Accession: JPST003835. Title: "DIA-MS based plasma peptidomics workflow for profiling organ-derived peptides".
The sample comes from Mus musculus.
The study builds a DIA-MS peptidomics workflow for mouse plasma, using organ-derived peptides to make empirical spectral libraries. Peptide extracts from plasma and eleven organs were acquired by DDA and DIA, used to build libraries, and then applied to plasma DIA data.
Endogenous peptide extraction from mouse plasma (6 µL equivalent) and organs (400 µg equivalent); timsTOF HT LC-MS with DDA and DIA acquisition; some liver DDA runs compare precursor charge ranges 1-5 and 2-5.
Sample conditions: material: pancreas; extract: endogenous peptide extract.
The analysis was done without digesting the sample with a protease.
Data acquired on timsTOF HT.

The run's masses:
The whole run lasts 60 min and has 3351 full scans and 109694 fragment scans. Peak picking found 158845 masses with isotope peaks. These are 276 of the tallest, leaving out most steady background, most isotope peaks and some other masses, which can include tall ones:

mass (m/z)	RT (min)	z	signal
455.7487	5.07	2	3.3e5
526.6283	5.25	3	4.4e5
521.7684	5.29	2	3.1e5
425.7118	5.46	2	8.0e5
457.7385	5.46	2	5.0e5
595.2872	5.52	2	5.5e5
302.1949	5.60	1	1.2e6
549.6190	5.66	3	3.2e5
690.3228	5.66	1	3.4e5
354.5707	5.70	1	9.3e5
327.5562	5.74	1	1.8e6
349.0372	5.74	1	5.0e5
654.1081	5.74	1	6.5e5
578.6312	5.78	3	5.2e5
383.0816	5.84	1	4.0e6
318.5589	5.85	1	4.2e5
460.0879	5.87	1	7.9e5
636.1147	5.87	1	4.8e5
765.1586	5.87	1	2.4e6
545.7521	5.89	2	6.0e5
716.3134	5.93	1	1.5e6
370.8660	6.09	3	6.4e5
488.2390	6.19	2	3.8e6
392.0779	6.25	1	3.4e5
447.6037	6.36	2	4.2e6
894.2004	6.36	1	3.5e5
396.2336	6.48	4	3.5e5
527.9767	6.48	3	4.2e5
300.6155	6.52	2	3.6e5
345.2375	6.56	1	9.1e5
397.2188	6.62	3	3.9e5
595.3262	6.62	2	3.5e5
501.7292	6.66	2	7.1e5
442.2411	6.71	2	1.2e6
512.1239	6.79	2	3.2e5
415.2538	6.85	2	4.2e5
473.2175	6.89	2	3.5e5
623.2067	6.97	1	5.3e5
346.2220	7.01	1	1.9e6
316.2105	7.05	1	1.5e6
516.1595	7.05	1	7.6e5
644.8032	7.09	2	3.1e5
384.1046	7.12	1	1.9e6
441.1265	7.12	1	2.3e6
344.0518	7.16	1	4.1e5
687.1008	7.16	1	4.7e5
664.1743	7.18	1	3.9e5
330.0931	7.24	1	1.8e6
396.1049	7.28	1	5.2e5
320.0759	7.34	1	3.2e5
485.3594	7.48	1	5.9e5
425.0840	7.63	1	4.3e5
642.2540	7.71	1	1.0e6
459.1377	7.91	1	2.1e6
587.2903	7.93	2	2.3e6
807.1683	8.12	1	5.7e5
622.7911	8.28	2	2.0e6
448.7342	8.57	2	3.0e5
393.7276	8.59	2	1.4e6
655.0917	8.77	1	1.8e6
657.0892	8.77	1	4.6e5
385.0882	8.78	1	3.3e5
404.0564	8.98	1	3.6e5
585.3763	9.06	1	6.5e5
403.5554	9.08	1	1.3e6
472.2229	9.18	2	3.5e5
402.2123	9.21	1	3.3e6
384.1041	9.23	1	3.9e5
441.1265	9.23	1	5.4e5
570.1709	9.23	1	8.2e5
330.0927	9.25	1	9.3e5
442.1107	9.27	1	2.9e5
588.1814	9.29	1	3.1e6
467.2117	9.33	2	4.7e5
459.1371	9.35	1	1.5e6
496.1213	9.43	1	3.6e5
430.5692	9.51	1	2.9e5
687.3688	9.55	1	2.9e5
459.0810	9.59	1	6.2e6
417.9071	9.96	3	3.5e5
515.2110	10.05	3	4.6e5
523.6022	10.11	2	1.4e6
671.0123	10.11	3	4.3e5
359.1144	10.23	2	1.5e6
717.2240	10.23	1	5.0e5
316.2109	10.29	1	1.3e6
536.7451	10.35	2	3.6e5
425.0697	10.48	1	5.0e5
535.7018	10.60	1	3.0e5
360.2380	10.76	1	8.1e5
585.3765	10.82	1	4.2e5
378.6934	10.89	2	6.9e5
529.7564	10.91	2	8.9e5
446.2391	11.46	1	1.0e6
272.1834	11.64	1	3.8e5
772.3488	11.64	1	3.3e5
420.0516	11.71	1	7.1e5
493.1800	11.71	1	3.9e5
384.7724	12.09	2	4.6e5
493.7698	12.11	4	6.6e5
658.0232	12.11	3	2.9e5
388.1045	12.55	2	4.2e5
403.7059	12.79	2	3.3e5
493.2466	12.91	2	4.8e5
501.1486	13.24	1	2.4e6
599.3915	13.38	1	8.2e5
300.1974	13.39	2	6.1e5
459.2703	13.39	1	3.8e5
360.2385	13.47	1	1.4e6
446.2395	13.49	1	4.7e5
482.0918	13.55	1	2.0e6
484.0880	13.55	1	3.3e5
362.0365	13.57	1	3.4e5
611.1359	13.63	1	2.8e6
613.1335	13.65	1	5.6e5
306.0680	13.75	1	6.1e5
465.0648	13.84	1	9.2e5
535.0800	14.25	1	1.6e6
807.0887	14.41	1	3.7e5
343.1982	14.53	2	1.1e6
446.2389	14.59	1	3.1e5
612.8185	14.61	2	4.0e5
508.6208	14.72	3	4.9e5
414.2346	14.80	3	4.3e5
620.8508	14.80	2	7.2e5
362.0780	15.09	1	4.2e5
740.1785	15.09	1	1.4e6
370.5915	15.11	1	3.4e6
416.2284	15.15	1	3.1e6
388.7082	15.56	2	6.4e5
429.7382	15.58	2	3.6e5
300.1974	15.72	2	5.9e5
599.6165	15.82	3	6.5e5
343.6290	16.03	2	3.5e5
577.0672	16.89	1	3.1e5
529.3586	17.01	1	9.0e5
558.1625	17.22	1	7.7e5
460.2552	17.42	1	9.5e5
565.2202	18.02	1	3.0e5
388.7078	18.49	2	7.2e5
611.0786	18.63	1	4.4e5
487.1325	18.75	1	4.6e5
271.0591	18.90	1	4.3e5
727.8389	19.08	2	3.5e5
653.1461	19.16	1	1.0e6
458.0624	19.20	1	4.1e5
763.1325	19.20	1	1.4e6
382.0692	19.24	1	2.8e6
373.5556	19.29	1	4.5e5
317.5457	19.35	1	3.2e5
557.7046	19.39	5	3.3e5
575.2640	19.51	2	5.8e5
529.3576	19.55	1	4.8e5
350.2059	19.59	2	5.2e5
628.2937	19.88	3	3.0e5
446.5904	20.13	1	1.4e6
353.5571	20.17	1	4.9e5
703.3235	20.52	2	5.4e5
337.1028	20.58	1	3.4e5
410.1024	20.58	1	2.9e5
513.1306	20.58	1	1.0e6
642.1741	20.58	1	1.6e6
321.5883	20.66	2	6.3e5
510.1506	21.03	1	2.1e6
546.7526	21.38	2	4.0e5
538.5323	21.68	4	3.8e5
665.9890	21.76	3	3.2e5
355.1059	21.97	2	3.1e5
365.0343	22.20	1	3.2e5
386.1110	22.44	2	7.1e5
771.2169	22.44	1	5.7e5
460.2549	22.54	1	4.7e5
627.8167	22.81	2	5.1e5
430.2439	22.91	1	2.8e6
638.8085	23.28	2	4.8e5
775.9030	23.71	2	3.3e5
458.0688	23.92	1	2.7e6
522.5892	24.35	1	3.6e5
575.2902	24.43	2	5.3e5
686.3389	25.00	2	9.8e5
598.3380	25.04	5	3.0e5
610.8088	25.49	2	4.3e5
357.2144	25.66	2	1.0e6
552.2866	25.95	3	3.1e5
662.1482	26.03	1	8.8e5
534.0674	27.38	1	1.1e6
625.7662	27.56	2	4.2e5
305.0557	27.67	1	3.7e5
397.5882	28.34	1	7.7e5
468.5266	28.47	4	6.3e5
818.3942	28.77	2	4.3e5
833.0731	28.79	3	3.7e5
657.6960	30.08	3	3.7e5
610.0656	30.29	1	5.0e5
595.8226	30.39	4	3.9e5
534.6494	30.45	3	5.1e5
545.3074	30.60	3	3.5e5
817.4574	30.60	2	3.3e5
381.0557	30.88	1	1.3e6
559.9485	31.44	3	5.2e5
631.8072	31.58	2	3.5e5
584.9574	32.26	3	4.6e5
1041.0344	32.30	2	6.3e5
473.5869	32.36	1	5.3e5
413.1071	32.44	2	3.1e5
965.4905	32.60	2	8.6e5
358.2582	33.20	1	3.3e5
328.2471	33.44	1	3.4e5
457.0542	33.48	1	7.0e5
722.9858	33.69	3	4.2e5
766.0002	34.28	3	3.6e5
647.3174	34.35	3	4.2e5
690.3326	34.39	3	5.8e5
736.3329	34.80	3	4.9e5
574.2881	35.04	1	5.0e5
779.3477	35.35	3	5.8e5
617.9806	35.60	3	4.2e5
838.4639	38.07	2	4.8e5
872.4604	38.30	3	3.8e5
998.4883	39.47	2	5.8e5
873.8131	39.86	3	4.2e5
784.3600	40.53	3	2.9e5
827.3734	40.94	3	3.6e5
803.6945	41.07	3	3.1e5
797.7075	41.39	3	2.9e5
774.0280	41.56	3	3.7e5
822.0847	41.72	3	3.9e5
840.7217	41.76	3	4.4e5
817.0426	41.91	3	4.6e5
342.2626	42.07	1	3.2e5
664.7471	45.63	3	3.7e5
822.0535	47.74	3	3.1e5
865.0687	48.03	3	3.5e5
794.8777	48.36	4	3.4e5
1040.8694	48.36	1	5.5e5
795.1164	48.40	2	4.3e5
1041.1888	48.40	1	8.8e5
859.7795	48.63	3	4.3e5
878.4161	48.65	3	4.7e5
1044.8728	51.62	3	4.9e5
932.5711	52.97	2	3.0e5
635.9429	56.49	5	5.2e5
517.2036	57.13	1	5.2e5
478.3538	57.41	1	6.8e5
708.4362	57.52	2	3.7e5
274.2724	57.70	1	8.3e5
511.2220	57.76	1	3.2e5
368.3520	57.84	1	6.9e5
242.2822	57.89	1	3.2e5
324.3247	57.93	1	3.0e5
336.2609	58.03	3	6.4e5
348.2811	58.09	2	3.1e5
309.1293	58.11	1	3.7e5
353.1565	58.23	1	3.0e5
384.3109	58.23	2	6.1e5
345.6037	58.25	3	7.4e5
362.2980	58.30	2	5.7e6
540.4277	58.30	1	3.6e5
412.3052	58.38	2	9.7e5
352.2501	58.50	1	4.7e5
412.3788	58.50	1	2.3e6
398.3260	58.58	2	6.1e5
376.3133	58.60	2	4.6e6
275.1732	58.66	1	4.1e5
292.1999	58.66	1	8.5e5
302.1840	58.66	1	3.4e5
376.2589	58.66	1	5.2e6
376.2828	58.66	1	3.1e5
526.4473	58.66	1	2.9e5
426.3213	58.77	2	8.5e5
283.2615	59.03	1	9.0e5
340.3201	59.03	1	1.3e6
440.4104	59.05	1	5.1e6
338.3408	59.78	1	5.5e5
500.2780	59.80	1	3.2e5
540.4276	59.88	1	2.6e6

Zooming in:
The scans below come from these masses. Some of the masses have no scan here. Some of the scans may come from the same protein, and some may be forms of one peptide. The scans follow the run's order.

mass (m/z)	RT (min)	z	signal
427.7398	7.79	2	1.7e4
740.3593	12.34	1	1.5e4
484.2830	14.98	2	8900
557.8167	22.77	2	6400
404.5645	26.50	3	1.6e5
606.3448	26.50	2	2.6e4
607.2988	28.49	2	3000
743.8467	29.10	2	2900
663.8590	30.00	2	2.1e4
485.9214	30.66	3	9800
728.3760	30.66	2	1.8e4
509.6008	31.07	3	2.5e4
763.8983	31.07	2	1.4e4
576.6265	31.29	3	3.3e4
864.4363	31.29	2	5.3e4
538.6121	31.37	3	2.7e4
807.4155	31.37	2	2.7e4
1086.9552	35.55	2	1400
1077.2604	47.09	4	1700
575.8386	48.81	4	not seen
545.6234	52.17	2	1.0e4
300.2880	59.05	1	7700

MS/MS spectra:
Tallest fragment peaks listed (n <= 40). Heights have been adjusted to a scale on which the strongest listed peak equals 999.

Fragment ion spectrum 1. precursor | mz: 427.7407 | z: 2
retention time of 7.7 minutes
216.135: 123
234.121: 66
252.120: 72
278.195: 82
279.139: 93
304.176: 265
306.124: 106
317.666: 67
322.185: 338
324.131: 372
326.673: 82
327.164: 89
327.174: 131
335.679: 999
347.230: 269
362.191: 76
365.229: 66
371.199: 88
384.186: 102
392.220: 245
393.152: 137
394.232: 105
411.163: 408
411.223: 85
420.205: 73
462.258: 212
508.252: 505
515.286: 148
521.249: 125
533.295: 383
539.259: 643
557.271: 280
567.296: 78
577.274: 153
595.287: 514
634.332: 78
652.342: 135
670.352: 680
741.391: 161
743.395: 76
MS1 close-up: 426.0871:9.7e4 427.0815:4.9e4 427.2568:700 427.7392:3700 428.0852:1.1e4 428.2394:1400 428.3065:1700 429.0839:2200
Peak identities: 347.230 y3, 462.258 y4, 533.295 y5, 670.352 y6, 335.679 y6 2+, 392.220 y7 2+, 322.185 b3, 508.252 b5, 595.287 b6, 362.191 b7 2+, 515.286 y5-H2O, 652.342 y6-H2O, 326.673 y6-H2O 2+, 327.164 y6-NH3 2+, 304.176 b3-H2O, 577.274 b6-H2O, 216.135 internal-SK, 324.131 internal-HAD, 411.163 internal-HADS
Leading candidate: AIHADSKL (prob. 99%)
From: Pancreatic alpha-amylase 2a5 (Amy2a5, P00688)

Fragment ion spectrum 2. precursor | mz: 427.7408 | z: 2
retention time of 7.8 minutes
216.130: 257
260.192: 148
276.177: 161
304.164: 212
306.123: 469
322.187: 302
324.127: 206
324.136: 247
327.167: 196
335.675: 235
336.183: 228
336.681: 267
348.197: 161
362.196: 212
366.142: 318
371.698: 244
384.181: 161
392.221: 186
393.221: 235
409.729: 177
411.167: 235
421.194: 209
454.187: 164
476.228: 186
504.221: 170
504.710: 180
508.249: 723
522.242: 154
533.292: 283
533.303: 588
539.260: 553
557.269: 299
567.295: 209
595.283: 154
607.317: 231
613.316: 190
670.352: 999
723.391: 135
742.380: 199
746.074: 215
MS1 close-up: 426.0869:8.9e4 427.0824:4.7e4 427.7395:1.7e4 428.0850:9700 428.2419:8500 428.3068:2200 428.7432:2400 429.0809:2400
The same precursor as scan 1 and at about the same time. Recurring here: that scan's b3, b5, b6, b7 2+, y5, y6, y6 2+ and y7 2+.
Peak identities: 260.192 y2, 533.292 y5, 670.352 y6, 335.675 y6 2+, 392.221 y7 2+, 322.187 b3, 393.221 b4, 508.249 b5, 595.283 b6, 723.391 b7, 362.196 b7 2+, 327.167 y6-NH3 2+, 324.127 internal-HAD
Leading candidate: AIHADSKL (prob. 99%)
From: Pancreatic alpha-amylase 2a5 (Amy2a5, P00688)

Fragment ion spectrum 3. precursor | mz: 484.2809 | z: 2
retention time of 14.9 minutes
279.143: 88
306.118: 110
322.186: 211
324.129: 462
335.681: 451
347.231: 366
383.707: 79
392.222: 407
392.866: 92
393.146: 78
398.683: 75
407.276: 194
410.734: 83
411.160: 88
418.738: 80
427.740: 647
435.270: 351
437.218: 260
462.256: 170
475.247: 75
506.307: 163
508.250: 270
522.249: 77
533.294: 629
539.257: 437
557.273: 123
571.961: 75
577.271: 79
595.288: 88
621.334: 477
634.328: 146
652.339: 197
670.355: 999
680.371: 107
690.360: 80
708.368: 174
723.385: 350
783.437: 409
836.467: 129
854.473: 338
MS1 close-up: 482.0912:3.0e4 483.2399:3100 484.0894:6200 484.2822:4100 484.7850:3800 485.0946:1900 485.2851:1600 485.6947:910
Compared with scan 2, this peptide measures about 113.08 Da heavier. Shared peaks include scan 2's y5, y6, y6 2+ and y7 2+. Moved by the same mass: scan 2's b3 to 435.270 (b4 here), b4 to 506.307 (b5 here), b5 to 621.334 (b6 here), b6 to 708.368 (b7 here), b7 to 836.467 (b8 here).
Peak identities: 347.231 y3, 462.256 y4, 533.294 y5, 670.355 y6, 335.681 y6 2+, 783.437 y7, 392.222 y7 2+, 854.473 y8, 427.740 y8 2+, 435.270 b4, 506.307 b5, 621.334 b6, 708.368 b7, 836.467 b8, 418.738 b8 2+, 652.339 y6-H2O, 383.707 y7-NH3 2+, 690.360 b7-H2O, 407.276 a4, 680.371 a7, 322.186 internal-AIH, 324.129 internal-HAD, 411.160 internal-HADS, 437.218 internal-IHAD
Leading candidate: IAIHADSKL (prob. 99%)
From: Pancreatic alpha-amylase 2a5 (Amy2a5, P00688)

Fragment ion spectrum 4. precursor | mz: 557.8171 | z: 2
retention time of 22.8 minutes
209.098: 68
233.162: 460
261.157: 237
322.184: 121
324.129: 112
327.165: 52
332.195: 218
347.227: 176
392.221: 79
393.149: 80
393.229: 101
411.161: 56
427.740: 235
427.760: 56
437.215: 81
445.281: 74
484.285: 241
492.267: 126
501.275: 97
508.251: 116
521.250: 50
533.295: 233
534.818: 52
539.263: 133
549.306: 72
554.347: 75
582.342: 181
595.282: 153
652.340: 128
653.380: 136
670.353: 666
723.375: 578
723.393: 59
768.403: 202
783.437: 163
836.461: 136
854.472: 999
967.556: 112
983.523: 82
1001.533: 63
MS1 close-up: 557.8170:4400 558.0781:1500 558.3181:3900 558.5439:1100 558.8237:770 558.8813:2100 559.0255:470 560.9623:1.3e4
Compared with scan 3, the neutral mass is about 147.07 Da heavier. Shared peaks include scan 3's y3, y5, y6, y7, y7 2+, y8 and y8 2+. Moved by the same mass, divided by the ion's charge: that scan's b4 to 582.342 (b5 here), b5 to 653.380 (b6 here), b6 to 768.403 (b7 here), b8 to 983.523 (b9 here), b8 2+ to 492.267 (b9 2+ here).
Peak identities: 347.227 y3, 533.295 y5, 670.353 y6, 783.437 y7, 392.221 y7 2+, 854.472 y8, 427.740 y8 2+, 967.556 y9, 484.285 y9 2+, 261.157 b2, 332.195 b3, 445.281 b4, 582.342 b5, 653.380 b6, 768.403 b7, 983.523 b9, 492.267 b9 2+, 652.340 y6-H2O, 327.165 y6-NH3 2+, 836.461 y8-H2O, 233.162 a2, 554.347 a5, 549.306 parent-NH3 2+, 322.184 internal-AIH, 324.129 internal-HAD, 411.161 internal-HADS, 437.215 internal-IHAD
Leading candidate: FIAIHADSKL (prob. 99%)
From: Pancreatic alpha-amylase 2a5 (Amy2a5, P00688)

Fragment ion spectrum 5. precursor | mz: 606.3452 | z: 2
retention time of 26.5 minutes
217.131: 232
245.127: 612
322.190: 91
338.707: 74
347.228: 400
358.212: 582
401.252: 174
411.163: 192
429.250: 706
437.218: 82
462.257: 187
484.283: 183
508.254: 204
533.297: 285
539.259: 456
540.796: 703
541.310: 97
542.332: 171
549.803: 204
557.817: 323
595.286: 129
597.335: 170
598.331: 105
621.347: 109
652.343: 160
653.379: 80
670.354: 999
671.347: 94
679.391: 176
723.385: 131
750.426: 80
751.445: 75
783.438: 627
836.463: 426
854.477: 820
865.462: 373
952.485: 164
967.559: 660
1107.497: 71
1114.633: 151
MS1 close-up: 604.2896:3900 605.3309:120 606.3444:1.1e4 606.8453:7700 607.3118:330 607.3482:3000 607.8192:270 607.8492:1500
Relative to scan 4, this peptide measures about 97.06 Da heavier. The peaks in common include that scan's y3, y5, y6, y7, y8, y9 and y9 2+. Moved by the same mass: that scan's b2 to 358.212 (b3 here), b3 to 429.250 (b4 here), b4 to 542.332 (b5 here), b5 to 679.391 (b6 here), b6 to 750.426 (b7 here).
Peak identities: 347.228 y3, 462.257 y4, 533.297 y5, 670.354 y6, 783.438 y7, 854.477 y8, 967.559 y9, 484.283 y9 2+, 1114.633 y10, 557.817 y10 2+, 245.127 b2, 358.212 b3, 429.250 b4, 542.332 b5, 679.391 b6, 750.426 b7, 865.462 b8, 952.485 b9, 540.796 b10 2+, 652.343 y6-H2O, 836.463 y8-H2O, 217.131 a2, 401.252 a4, 597.335 parent-H2O 2+, 322.190 internal-AIH, 411.163 internal-HADS, 437.218 internal-IHAD
Leading candidate: PFIAIHADSKL (prob. 99%)
From: Pancreatic alpha-amylase 2a5 (Amy2a5, P00688)

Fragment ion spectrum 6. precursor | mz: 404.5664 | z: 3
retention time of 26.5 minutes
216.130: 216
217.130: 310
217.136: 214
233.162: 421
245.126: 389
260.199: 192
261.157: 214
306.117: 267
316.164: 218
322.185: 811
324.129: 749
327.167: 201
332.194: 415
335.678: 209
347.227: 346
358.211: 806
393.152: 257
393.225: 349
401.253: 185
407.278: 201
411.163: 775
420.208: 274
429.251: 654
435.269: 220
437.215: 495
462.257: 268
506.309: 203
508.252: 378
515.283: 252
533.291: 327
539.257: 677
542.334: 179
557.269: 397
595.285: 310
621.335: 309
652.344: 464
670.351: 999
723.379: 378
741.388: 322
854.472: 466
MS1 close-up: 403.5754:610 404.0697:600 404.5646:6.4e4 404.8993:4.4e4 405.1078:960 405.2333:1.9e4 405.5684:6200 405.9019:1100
Same neutral mass as scan 5, at another charge and at about the same time. Shared peaks include scan 5's b3, b4, b5, y3, y4, y5, y6 and y8.
Peak identities: 260.199 y2, 347.227 y3, 462.257 y4, 533.291 y5, 670.351 y6, 335.678 y6 2+, 854.472 y8, 245.126 b2, 358.211 b3, 429.251 b4, 542.334 b5, 515.283 y5-H2O, 652.344 y6-H2O, 327.167 y6-NH3 2+, 217.136 a2, 401.253 a4, 322.185 internal-AIH, 324.129 internal-HAD, 332.194 internal-FIA, 393.225 internal-AIHA, 411.163 internal-HADS, 435.269 internal-IAIH, 437.215 internal-IHAD
Leading candidate: PFIAIHADSKL (prob. 99%)
From: Pancreatic alpha-amylase 2a5 (Amy2a5, P00688)

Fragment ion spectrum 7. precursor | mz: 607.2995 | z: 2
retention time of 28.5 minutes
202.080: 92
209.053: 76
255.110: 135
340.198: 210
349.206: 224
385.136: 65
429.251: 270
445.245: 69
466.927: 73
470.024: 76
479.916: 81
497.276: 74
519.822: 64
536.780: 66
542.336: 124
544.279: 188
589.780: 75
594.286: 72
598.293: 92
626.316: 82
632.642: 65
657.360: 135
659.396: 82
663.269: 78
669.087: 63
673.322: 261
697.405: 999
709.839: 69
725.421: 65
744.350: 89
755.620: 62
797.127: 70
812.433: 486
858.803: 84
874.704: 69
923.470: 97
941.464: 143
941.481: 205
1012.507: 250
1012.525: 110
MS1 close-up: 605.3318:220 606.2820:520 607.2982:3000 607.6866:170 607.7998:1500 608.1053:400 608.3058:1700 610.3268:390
Peak identities: 340.198 y3, 697.405 y6, 349.206 y6 2+, 812.433 y7, 941.481 y8, 1012.507 y9, 202.080 b2, 923.470 y8-H2O, 255.110 b3-H2O, 385.136 b4-NH3, 598.293 parent-H2O 2+, 429.251 internal-PFIA, 542.336 internal-PFIAI
Leading candidate: NSAEDPFIAIH (prob. 95%)
From: Pancreatic alpha-amylase 2a5 (Amy2a5, P00688) (or a close relative)

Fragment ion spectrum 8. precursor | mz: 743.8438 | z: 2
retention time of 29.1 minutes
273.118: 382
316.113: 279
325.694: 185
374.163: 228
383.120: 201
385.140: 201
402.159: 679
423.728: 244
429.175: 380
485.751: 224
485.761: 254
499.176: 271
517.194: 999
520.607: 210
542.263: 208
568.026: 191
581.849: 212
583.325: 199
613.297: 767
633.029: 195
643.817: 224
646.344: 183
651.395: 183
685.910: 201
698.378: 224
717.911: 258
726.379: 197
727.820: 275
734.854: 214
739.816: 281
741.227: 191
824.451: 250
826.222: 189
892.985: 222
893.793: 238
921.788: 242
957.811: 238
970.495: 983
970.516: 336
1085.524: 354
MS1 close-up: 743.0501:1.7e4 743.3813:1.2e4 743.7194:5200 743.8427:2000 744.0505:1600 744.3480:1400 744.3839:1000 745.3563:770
Against scan 7, the neutral mass is about 273.09 Da heavier. Moved by the same mass, divided by the ion's charge: scan 7's y3 to 613.297 (y6 here), y6 to 970.495 (y9 here), y6 2+ to 485.751 (y9 2+ here), y7 to 1085.524 (y10 here).
Peak identities: 429.175 y4, 542.263 y5, 613.297 y6, 726.379 y7, 970.495 y9, 485.751 y9 2+, 1085.524 y10, 273.118 b3, 402.159 b4, 517.194 b5, 385.140 b4-NH3, 499.176 b5-H2O, 316.113 internal-AED
Leading candidate: NSAEDPFIAIHADS (prob. 99%)
From: Pancreatic alpha-amylase 2a5 (Amy2a5, P00688)

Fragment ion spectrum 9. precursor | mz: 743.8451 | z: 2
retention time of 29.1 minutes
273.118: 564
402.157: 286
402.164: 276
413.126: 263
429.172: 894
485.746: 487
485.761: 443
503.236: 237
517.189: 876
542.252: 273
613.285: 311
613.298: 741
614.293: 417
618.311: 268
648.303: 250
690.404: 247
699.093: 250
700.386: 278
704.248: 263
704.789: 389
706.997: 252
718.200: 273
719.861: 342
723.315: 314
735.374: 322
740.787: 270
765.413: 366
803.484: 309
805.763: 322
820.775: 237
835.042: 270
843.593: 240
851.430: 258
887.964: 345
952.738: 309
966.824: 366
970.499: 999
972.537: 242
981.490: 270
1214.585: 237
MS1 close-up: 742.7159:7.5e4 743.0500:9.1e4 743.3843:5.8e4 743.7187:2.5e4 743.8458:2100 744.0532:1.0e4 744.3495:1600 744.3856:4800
The same precursor as scan 8 and at about the same time. Shared peaks include that scan's b3, b4, b5, y4, y5, y6, y9 and y9 2+.
Peak identities: 429.172 y4, 542.252 y5, 613.298 y6, 970.499 y9, 485.761 y9 2+, 1214.585 y11, 273.118 b3, 402.164 b4, 517.189 b5
Leading candidate: NSAEDPFIAIHADS (prob. 90%)
From: Pancreatic alpha-amylase 2a5 (Amy2a5, P00688)

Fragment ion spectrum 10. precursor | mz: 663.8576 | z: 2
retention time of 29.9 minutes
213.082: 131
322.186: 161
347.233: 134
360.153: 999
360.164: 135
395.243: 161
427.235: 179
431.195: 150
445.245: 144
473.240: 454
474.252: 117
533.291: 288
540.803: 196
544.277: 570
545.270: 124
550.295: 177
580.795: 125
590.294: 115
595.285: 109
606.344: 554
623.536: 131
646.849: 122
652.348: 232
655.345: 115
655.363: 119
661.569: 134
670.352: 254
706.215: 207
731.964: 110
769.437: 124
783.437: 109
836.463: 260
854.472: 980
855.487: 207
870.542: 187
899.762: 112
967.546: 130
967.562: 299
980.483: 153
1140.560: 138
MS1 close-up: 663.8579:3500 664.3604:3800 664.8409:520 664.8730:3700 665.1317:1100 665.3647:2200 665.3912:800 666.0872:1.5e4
Against scan 6, this peptide measures about 115.02 Da heavier. Recurring here: scan 6's y3, y5, y6 and y8. Moved by the same mass: scan 6's b2 to 360.153 (b3 here), b3 to 473.240 (b4 here), b4 to 544.277 (b5 here).
Peak identities: 347.233 y3, 533.291 y5, 670.352 y6, 783.437 y7, 854.472 y8, 967.562 y9, 606.344 y11 2+, 360.153 b3, 473.240 b4, 544.277 b5, 980.483 b9, 652.348 y6-H2O, 836.463 y8-H2O, 445.245 a4, 655.345 parent-NH3 2+, 322.186 internal-AIH
Leading candidate: DPFIAIHADSKL (prob. 99%)
From: Pancreatic alpha-amylase 2a5 (Amy2a5, P00688)

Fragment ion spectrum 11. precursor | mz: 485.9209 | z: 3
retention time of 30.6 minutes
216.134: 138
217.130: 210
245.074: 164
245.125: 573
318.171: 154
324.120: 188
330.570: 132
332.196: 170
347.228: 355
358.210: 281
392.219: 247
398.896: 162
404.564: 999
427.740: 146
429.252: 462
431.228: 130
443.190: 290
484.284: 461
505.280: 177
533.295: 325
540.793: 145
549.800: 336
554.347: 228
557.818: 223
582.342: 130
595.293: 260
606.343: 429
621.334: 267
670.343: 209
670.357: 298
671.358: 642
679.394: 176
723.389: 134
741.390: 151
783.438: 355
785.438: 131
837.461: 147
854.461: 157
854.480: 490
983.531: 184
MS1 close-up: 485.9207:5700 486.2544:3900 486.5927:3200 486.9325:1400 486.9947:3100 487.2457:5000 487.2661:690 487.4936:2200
Compared with scan 10, the neutral mass is about 129.04 Da heavier. Recurring here: scan 10's y3, y5, y6, y7, y8 and y11 2+.
Peak identities: 347.228 y3, 533.295 y5, 670.357 y6, 783.438 y7, 392.219 y7 2+, 854.480 y8, 427.740 y8 2+, 484.284 y9 2+, 557.818 y10 2+, 606.343 y11 2+, 404.564 y11 3+, 245.074 b2, 837.461 y8-NH3, 324.120 b3-H2O, 332.196 internal-FIA, 429.252 internal-PFIA, 679.394 internal-PFIAIH
Leading candidate: EDPFIAIHADSKL (prob. 99%)
From: Pancreatic alpha-amylase 2a5 (Amy2a5, P00688)

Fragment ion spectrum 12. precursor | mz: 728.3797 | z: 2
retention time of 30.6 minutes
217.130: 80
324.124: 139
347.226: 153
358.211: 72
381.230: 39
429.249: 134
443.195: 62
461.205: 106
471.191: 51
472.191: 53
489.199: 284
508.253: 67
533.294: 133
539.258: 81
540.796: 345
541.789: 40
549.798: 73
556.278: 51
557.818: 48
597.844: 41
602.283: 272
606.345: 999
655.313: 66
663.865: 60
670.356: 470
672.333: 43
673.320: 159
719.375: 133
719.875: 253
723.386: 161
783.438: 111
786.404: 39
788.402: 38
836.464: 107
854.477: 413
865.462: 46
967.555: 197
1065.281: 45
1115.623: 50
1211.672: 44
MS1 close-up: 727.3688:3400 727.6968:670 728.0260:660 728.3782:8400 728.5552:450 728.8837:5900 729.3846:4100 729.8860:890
The same neutral mass as scan 11, in a different charge state and at about the same time. Recurring here: that scan's y3, y5, y6, y7, y8, y10 2+ and y11 2+.
Peak identities: 347.226 y3, 533.294 y5, 670.356 y6, 783.438 y7, 854.477 y8, 967.555 y9, 557.818 y10 2+, 1211.672 y11, 606.345 y11 2+, 663.865 y12 2+, 489.199 b4, 602.283 b5, 673.320 b6, 786.404 b7, 836.464 y8-H2O, 324.124 b3-H2O, 471.191 b4-H2O, 655.313 b6-H2O, 461.205 a4, 719.375 parent-H2O 2+, 358.211 internal-PFI, 429.249 internal-PFIA
Leading candidate: EDPFIAIHADSKL (prob. 99%)
From: Pancreatic alpha-amylase 2a5 (Amy2a5, P00688)

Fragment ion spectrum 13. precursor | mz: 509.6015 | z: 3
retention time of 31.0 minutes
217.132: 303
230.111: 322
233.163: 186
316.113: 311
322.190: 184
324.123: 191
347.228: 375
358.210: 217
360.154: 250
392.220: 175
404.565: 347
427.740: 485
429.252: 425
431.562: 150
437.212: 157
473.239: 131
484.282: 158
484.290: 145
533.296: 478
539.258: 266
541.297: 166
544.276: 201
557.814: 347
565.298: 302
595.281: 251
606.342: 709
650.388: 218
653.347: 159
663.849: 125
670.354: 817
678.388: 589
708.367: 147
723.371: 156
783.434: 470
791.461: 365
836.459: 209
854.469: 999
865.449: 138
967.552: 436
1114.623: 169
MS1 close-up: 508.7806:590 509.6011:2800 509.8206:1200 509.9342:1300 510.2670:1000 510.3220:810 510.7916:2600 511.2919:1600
Relative to scan 12, the neutral mass is about 71.04 Da heavier. Shared peaks include that scan's y5, y6, y7, y8, y9, y10 2+, y11 2+ and y12 2+.
Peak identities: 347.228 y3, 533.296 y5, 670.354 y6, 783.434 y7, 392.220 y7 2+, 854.469 y8, 427.740 y8 2+, 967.552 y9, 484.282 y9 2+, 1114.623 y10, 557.814 y10 2+, 606.342 y11 2+, 404.565 y11 3+, 663.849 y12 2+, 316.113 b3, 836.459 y8-H2O, 358.210 internal-PFI, 360.154 internal-DPF, 429.252 internal-PFIA, 437.212 internal-IHAD, 473.239 internal-DPFI
Leading candidate: AEDPFIAIHADSKL (prob. 99%)
From: Pancreatic alpha-amylase 2a5 (Amy2a5, P00688)

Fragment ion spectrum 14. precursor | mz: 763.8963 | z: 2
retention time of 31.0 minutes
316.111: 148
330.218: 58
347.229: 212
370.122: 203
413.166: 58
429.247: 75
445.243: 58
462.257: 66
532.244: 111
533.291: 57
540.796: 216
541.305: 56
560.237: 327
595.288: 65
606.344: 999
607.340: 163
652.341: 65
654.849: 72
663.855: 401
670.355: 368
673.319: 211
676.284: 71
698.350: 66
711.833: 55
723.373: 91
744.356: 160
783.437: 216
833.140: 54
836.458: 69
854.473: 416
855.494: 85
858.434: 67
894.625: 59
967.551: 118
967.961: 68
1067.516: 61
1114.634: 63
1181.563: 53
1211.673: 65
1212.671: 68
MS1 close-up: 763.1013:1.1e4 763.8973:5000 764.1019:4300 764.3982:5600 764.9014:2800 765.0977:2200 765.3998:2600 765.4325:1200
Same neutral mass as scan 13, in a different charge state and at about the same time. Recurring here: that scan's y5, y6, y7, y8, y9, y10, y11 2+ and y12 2+.
Peak identities: 347.229 y3, 462.257 y4, 533.291 y5, 670.355 y6, 783.437 y7, 854.473 y8, 967.551 y9, 1114.634 y10, 1211.673 y11, 606.344 y11 2+, 663.855 y12 2+, 316.111 b3, 413.166 b4, 560.237 b5, 673.319 b6, 744.356 b7, 698.350 b13 2+, 652.341 y6-H2O, 836.458 y8-H2O, 654.849 y12-H2O 2+, 532.244 a5, 429.247 internal-PFIA, 1212.671 y11 iso1
Leading candidate: AEDPFIAIHADSKL (prob. 99%)
From: Pancreatic alpha-amylase 2a5 (Amy2a5, P00688)

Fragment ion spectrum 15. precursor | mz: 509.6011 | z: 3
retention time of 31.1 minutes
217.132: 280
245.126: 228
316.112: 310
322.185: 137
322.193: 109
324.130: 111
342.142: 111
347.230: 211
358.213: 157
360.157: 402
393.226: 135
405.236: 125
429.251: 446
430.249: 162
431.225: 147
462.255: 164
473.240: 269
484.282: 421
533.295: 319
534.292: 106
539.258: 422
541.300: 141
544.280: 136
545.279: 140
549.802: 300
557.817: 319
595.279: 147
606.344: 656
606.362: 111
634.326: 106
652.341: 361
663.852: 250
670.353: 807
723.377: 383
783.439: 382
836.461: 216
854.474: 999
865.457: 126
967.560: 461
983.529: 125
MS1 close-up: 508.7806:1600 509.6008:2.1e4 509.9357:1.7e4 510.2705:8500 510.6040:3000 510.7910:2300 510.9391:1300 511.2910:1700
Same precursor as scan 13 and at about the same time. The peaks in common include scan 13's y6, y7, y8, y9, y9 2+, y10 2+, y11 2+ and y12 2+.
Peak identities: 347.230 y3, 462.255 y4, 533.295 y5, 670.353 y6, 783.439 y7, 854.474 y8, 967.560 y9, 484.282 y9 2+, 557.817 y10 2+, 606.344 y11 2+, 663.852 y12 2+, 316.112 b3, 652.341 y6-H2O, 836.461 y8-H2O, 324.130 internal-HAD, 358.213 internal-PFI, 360.157 internal-DPF, 393.226 internal-AIHA, 429.251 internal-PFIA, 473.240 internal-DPFI
Leading candidate: AEDPFIAIHADSKL (prob. 99%)
From: Pancreatic alpha-amylase 2a5 (Amy2a5, P00688)

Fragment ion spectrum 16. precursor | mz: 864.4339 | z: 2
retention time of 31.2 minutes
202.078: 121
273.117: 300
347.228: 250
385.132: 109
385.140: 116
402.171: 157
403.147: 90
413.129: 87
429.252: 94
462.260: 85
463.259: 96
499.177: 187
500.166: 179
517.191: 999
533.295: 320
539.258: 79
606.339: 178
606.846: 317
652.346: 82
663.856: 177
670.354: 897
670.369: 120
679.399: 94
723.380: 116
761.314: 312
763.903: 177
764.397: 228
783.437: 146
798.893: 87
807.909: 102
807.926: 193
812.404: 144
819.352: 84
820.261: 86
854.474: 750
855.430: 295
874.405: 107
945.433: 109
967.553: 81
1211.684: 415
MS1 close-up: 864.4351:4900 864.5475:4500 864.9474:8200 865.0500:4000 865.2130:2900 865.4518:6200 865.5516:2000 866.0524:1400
Compared with scan 13, the neutral mass is about 201.07 Da heavier. The peaks in common include scan 13's y3, y5, y6, y7, y8, y9, y11 2+ and y12 2+. Shifted by that mass: scan 13's b3 to 517.191 (b5 here).
Peak identities: 347.228 y3, 462.260 y4, 533.295 y5, 670.354 y6, 783.437 y7, 854.474 y8, 967.553 y9, 1211.684 y11, 606.339 y11 2+, 663.856 y12 2+, 763.903 y14 2+, 202.078 b2, 273.117 b3, 517.191 b5, 761.314 b7, 874.405 b8, 945.433 b9, 798.893 b15 2+, 652.346 y6-H2O, 385.132 b4-NH3, 499.177 b5-H2O, 500.166 b5-NH3, 855.430 parent-H2O 2+, 403.147 internal-SAED, 429.252 internal-PFIA, 679.399 internal-PFIAIH
Leading candidate: NSAEDPFIAIHADSKL (prob. 99%)
From: Pancreatic alpha-amylase 2a5 (Amy2a5, P00688)

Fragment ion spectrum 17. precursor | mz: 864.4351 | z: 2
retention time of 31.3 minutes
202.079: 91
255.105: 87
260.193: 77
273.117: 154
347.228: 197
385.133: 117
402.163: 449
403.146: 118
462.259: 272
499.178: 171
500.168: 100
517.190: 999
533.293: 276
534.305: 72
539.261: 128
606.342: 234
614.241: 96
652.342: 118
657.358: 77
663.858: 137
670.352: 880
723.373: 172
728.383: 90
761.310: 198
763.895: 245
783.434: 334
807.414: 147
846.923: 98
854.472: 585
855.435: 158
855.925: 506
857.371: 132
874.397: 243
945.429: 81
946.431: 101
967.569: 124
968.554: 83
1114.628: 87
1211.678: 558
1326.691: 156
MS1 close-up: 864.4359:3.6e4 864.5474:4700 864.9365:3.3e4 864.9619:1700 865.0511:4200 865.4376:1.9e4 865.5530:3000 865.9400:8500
The same precursor as scan 16 and at about the same time. The peaks in common include that scan's y6, y7, y8, y9, y11, y11 2+, y12 2+ and y14 2+.
Peak identities: 260.193 y2, 347.228 y3, 462.259 y4, 533.293 y5, 670.352 y6, 783.434 y7, 854.472 y8, 967.569 y9, 1114.628 y10, 1211.678 y11, 606.342 y11 2+, 1326.691 y12, 663.858 y12 2+, 728.383 y13 2+, 763.895 y14 2+, 807.414 y15 2+, 202.079 b2, 273.117 b3, 402.163 b4, 517.190 b5, 614.241 b6, 761.310 b7, 874.397 b8, 945.429 b9, 652.342 y6-H2O, 255.105 b3-H2O, 385.133 b4-NH3, 499.178 b5-H2O, 500.168 b5-NH3, 857.371 b8-NH3, 855.435 parent-H2O 2+, 855.925 parent-NH3 2+, 403.146 internal-SAED
Leading candidate: NSAEDPFIAIHADSKL (prob. 99%)
From: Pancreatic alpha-amylase 2a5 (Amy2a5, P00688)

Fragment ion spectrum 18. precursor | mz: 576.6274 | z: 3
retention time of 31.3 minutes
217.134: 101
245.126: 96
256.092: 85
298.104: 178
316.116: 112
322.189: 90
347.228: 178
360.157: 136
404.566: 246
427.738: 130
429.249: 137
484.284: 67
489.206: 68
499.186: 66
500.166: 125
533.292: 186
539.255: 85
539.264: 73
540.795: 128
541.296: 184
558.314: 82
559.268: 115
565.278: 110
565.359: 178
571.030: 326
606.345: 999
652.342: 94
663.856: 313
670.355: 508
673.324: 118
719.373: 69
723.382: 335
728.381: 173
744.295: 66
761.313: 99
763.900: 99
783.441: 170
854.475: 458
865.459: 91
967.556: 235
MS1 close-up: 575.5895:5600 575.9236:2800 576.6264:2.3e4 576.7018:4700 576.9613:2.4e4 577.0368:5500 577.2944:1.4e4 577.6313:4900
Same neutral mass as scan 17, in a different charge state and at about the same time. The peaks in common include that scan's y6, y7, y8, y9, y11 2+, y12 2+, y13 2+ and y14 2+.
Peak identities: 347.228 y3, 533.292 y5, 670.355 y6, 783.441 y7, 854.475 y8, 427.738 y8 2+, 967.556 y9, 484.284 y9 2+, 606.345 y11 2+, 663.856 y12 2+, 728.381 y13 2+, 763.900 y14 2+, 761.313 b7, 652.342 y6-H2O, 719.373 y13-H2O 2+, 256.092 b3-NH3, 499.186 b5-H2O, 500.166 b5-NH3, 744.295 b7-NH3, 245.126 a3, 298.104 internal-AED-H2O, 316.116 internal-AED, 322.189 internal-AIH, 360.157 internal-DPF, 429.249 internal-PFIA
Leading candidate: NSAEDPFIAIHADSKL (prob. 99%)
From: Pancreatic alpha-amylase 2a5 (Amy2a5, P00688)

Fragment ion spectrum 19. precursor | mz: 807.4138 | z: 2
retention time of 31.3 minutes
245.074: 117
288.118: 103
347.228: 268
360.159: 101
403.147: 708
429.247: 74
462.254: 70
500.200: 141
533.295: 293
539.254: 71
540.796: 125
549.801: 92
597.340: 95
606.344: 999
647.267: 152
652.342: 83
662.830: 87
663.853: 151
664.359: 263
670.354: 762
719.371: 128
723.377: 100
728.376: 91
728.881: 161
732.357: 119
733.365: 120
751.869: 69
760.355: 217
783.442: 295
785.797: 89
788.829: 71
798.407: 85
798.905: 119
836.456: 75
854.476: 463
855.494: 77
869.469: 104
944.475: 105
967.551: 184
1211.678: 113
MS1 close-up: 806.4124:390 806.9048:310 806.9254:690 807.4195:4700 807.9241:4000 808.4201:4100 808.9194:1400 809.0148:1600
Compared with scan 13, the neutral mass is about 87.03 Da heavier. Recurring here: scan 13's y3, y5, y6, y7, y8, y9, y11 2+ and y12 2+. Shifted by that mass: scan 13's b3 to 403.147 (b4 here).
Peak identities: 347.228 y3, 462.254 y4, 533.295 y5, 670.354 y6, 783.442 y7, 854.476 y8, 967.551 y9, 1211.678 y11, 606.344 y11 2+, 663.853 y12 2+, 728.376 y13 2+, 288.118 b3, 403.147 b4, 500.200 b5, 647.267 b6, 760.355 b7, 944.475 b9, 652.342 y6-H2O, 836.456 y8-H2O, 597.340 y11-H2O 2+, 719.371 y13-H2O 2+, 732.357 a7, 798.407 parent-H2O 2+, 798.905 parent-NH3 2+, 728.881 y13 2+ iso1
Leading candidate: SAEDPFIAIHADSKL (prob. 99%)
From: Pancreatic alpha-amylase 2a5 (Amy2a5, P00688)

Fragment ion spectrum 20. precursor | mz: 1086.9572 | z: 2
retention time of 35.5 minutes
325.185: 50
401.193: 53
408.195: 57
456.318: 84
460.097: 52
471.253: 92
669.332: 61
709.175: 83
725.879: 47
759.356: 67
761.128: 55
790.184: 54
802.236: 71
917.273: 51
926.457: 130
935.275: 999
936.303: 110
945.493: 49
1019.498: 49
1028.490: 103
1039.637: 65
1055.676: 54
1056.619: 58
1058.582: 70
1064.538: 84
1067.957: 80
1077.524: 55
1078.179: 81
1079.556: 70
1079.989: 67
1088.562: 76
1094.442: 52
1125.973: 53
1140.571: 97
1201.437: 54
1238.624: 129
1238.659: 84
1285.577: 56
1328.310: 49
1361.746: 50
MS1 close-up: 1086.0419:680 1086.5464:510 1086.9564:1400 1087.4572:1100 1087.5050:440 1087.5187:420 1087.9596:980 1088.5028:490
Peak identities: 709.175 y6, 935.275 y8, 1238.659 b11, 917.273 y8-H2O
Leading candidate: AALLEEHDIFVPEDDDDDD (prob. 60%); else something unlisted (prob. 40%)
From: Essential MCU regulator, mitochondrial (Smdt1, Q9DB10), if the peptide is right

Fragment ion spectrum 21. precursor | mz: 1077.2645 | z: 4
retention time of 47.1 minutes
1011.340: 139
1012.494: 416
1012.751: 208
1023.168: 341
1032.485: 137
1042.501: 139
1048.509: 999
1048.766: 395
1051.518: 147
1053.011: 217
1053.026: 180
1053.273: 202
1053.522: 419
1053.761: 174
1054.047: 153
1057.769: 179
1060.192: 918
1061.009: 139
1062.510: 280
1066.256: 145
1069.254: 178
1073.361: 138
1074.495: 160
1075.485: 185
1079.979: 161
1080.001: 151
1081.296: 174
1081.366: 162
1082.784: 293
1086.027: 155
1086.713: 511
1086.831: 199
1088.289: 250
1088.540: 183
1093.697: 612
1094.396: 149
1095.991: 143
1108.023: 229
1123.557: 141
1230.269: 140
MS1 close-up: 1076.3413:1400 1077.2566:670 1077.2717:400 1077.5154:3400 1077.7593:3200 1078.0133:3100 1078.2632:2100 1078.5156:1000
Peak identities: no ion series assigned
Leading candidate: unknown

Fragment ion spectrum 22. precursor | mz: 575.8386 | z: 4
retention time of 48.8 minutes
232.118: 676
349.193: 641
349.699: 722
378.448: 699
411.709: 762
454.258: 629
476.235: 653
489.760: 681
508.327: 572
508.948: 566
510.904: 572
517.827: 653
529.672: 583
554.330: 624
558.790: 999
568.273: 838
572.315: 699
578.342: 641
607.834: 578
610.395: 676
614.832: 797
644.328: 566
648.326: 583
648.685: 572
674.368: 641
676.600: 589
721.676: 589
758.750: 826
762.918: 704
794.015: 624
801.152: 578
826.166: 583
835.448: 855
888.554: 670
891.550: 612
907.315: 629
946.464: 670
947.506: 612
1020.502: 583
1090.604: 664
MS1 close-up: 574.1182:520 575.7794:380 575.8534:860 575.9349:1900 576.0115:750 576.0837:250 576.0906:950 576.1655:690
Peak identities: no ion series assigned
Leading candidate: unassigned

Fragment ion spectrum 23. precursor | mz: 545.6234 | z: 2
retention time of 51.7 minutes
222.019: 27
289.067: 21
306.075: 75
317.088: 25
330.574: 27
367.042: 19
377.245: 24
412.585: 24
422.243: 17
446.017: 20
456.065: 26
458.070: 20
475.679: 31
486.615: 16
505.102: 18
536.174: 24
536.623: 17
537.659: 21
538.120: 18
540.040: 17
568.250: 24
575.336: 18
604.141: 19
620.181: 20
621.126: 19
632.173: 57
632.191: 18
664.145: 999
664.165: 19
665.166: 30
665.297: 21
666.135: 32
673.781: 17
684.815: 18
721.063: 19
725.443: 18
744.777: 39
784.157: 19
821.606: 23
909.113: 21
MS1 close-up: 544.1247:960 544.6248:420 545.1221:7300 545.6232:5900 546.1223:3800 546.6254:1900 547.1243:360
Peak identities: no ion series assigned
Leading candidate: unassigned

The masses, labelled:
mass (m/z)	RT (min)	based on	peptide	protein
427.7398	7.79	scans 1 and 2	AIHADSKL	Amy2a5
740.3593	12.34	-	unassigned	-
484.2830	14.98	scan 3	IAIHADSKL	Amy2a5
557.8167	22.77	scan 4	FIAIHADSKL	Amy2a5
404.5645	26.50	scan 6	PFIAIHADSKL	Amy2a5
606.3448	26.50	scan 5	PFIAIHADSKL	Amy2a5
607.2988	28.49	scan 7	NSAEDPFIAIH	Amy2a5 (or a close relative)
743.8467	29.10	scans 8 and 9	NSAEDPFIAIHADS	Amy2a5
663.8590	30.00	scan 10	DPFIAIHADSKL	Amy2a5
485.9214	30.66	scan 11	EDPFIAIHADSKL	Amy2a5
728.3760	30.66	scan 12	EDPFIAIHADSKL	Amy2a5
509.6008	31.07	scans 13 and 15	AEDPFIAIHADSKL	Amy2a5
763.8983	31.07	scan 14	AEDPFIAIHADSKL	Amy2a5
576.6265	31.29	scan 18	NSAEDPFIAIHADSKL	Amy2a5
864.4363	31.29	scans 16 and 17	NSAEDPFIAIHADSKL	Amy2a5
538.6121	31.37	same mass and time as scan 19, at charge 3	SAEDPFIAIHADSKL	Amy2a5
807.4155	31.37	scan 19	SAEDPFIAIHADSKL	Amy2a5
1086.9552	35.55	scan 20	AALLEEHDIFVPEDDDDDD (uncertain)	Smdt1, if the peptide is right
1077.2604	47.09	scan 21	unassigned	-
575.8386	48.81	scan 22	unassigned	-
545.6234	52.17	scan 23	unassigned	-
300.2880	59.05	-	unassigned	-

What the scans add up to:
- Scans 1, 2, 3, 4, 5, 6, 7, 8, 9, 10, 11, 12, 13, 14, 15, 16, 17, 18 and 19: 11 peptides of Pancreatic alpha-amylase 2a5 (Amy2a5, P00688). These scans cover residues 493-508 of its 508 residues. 1 of the peptides could also come from a close relative.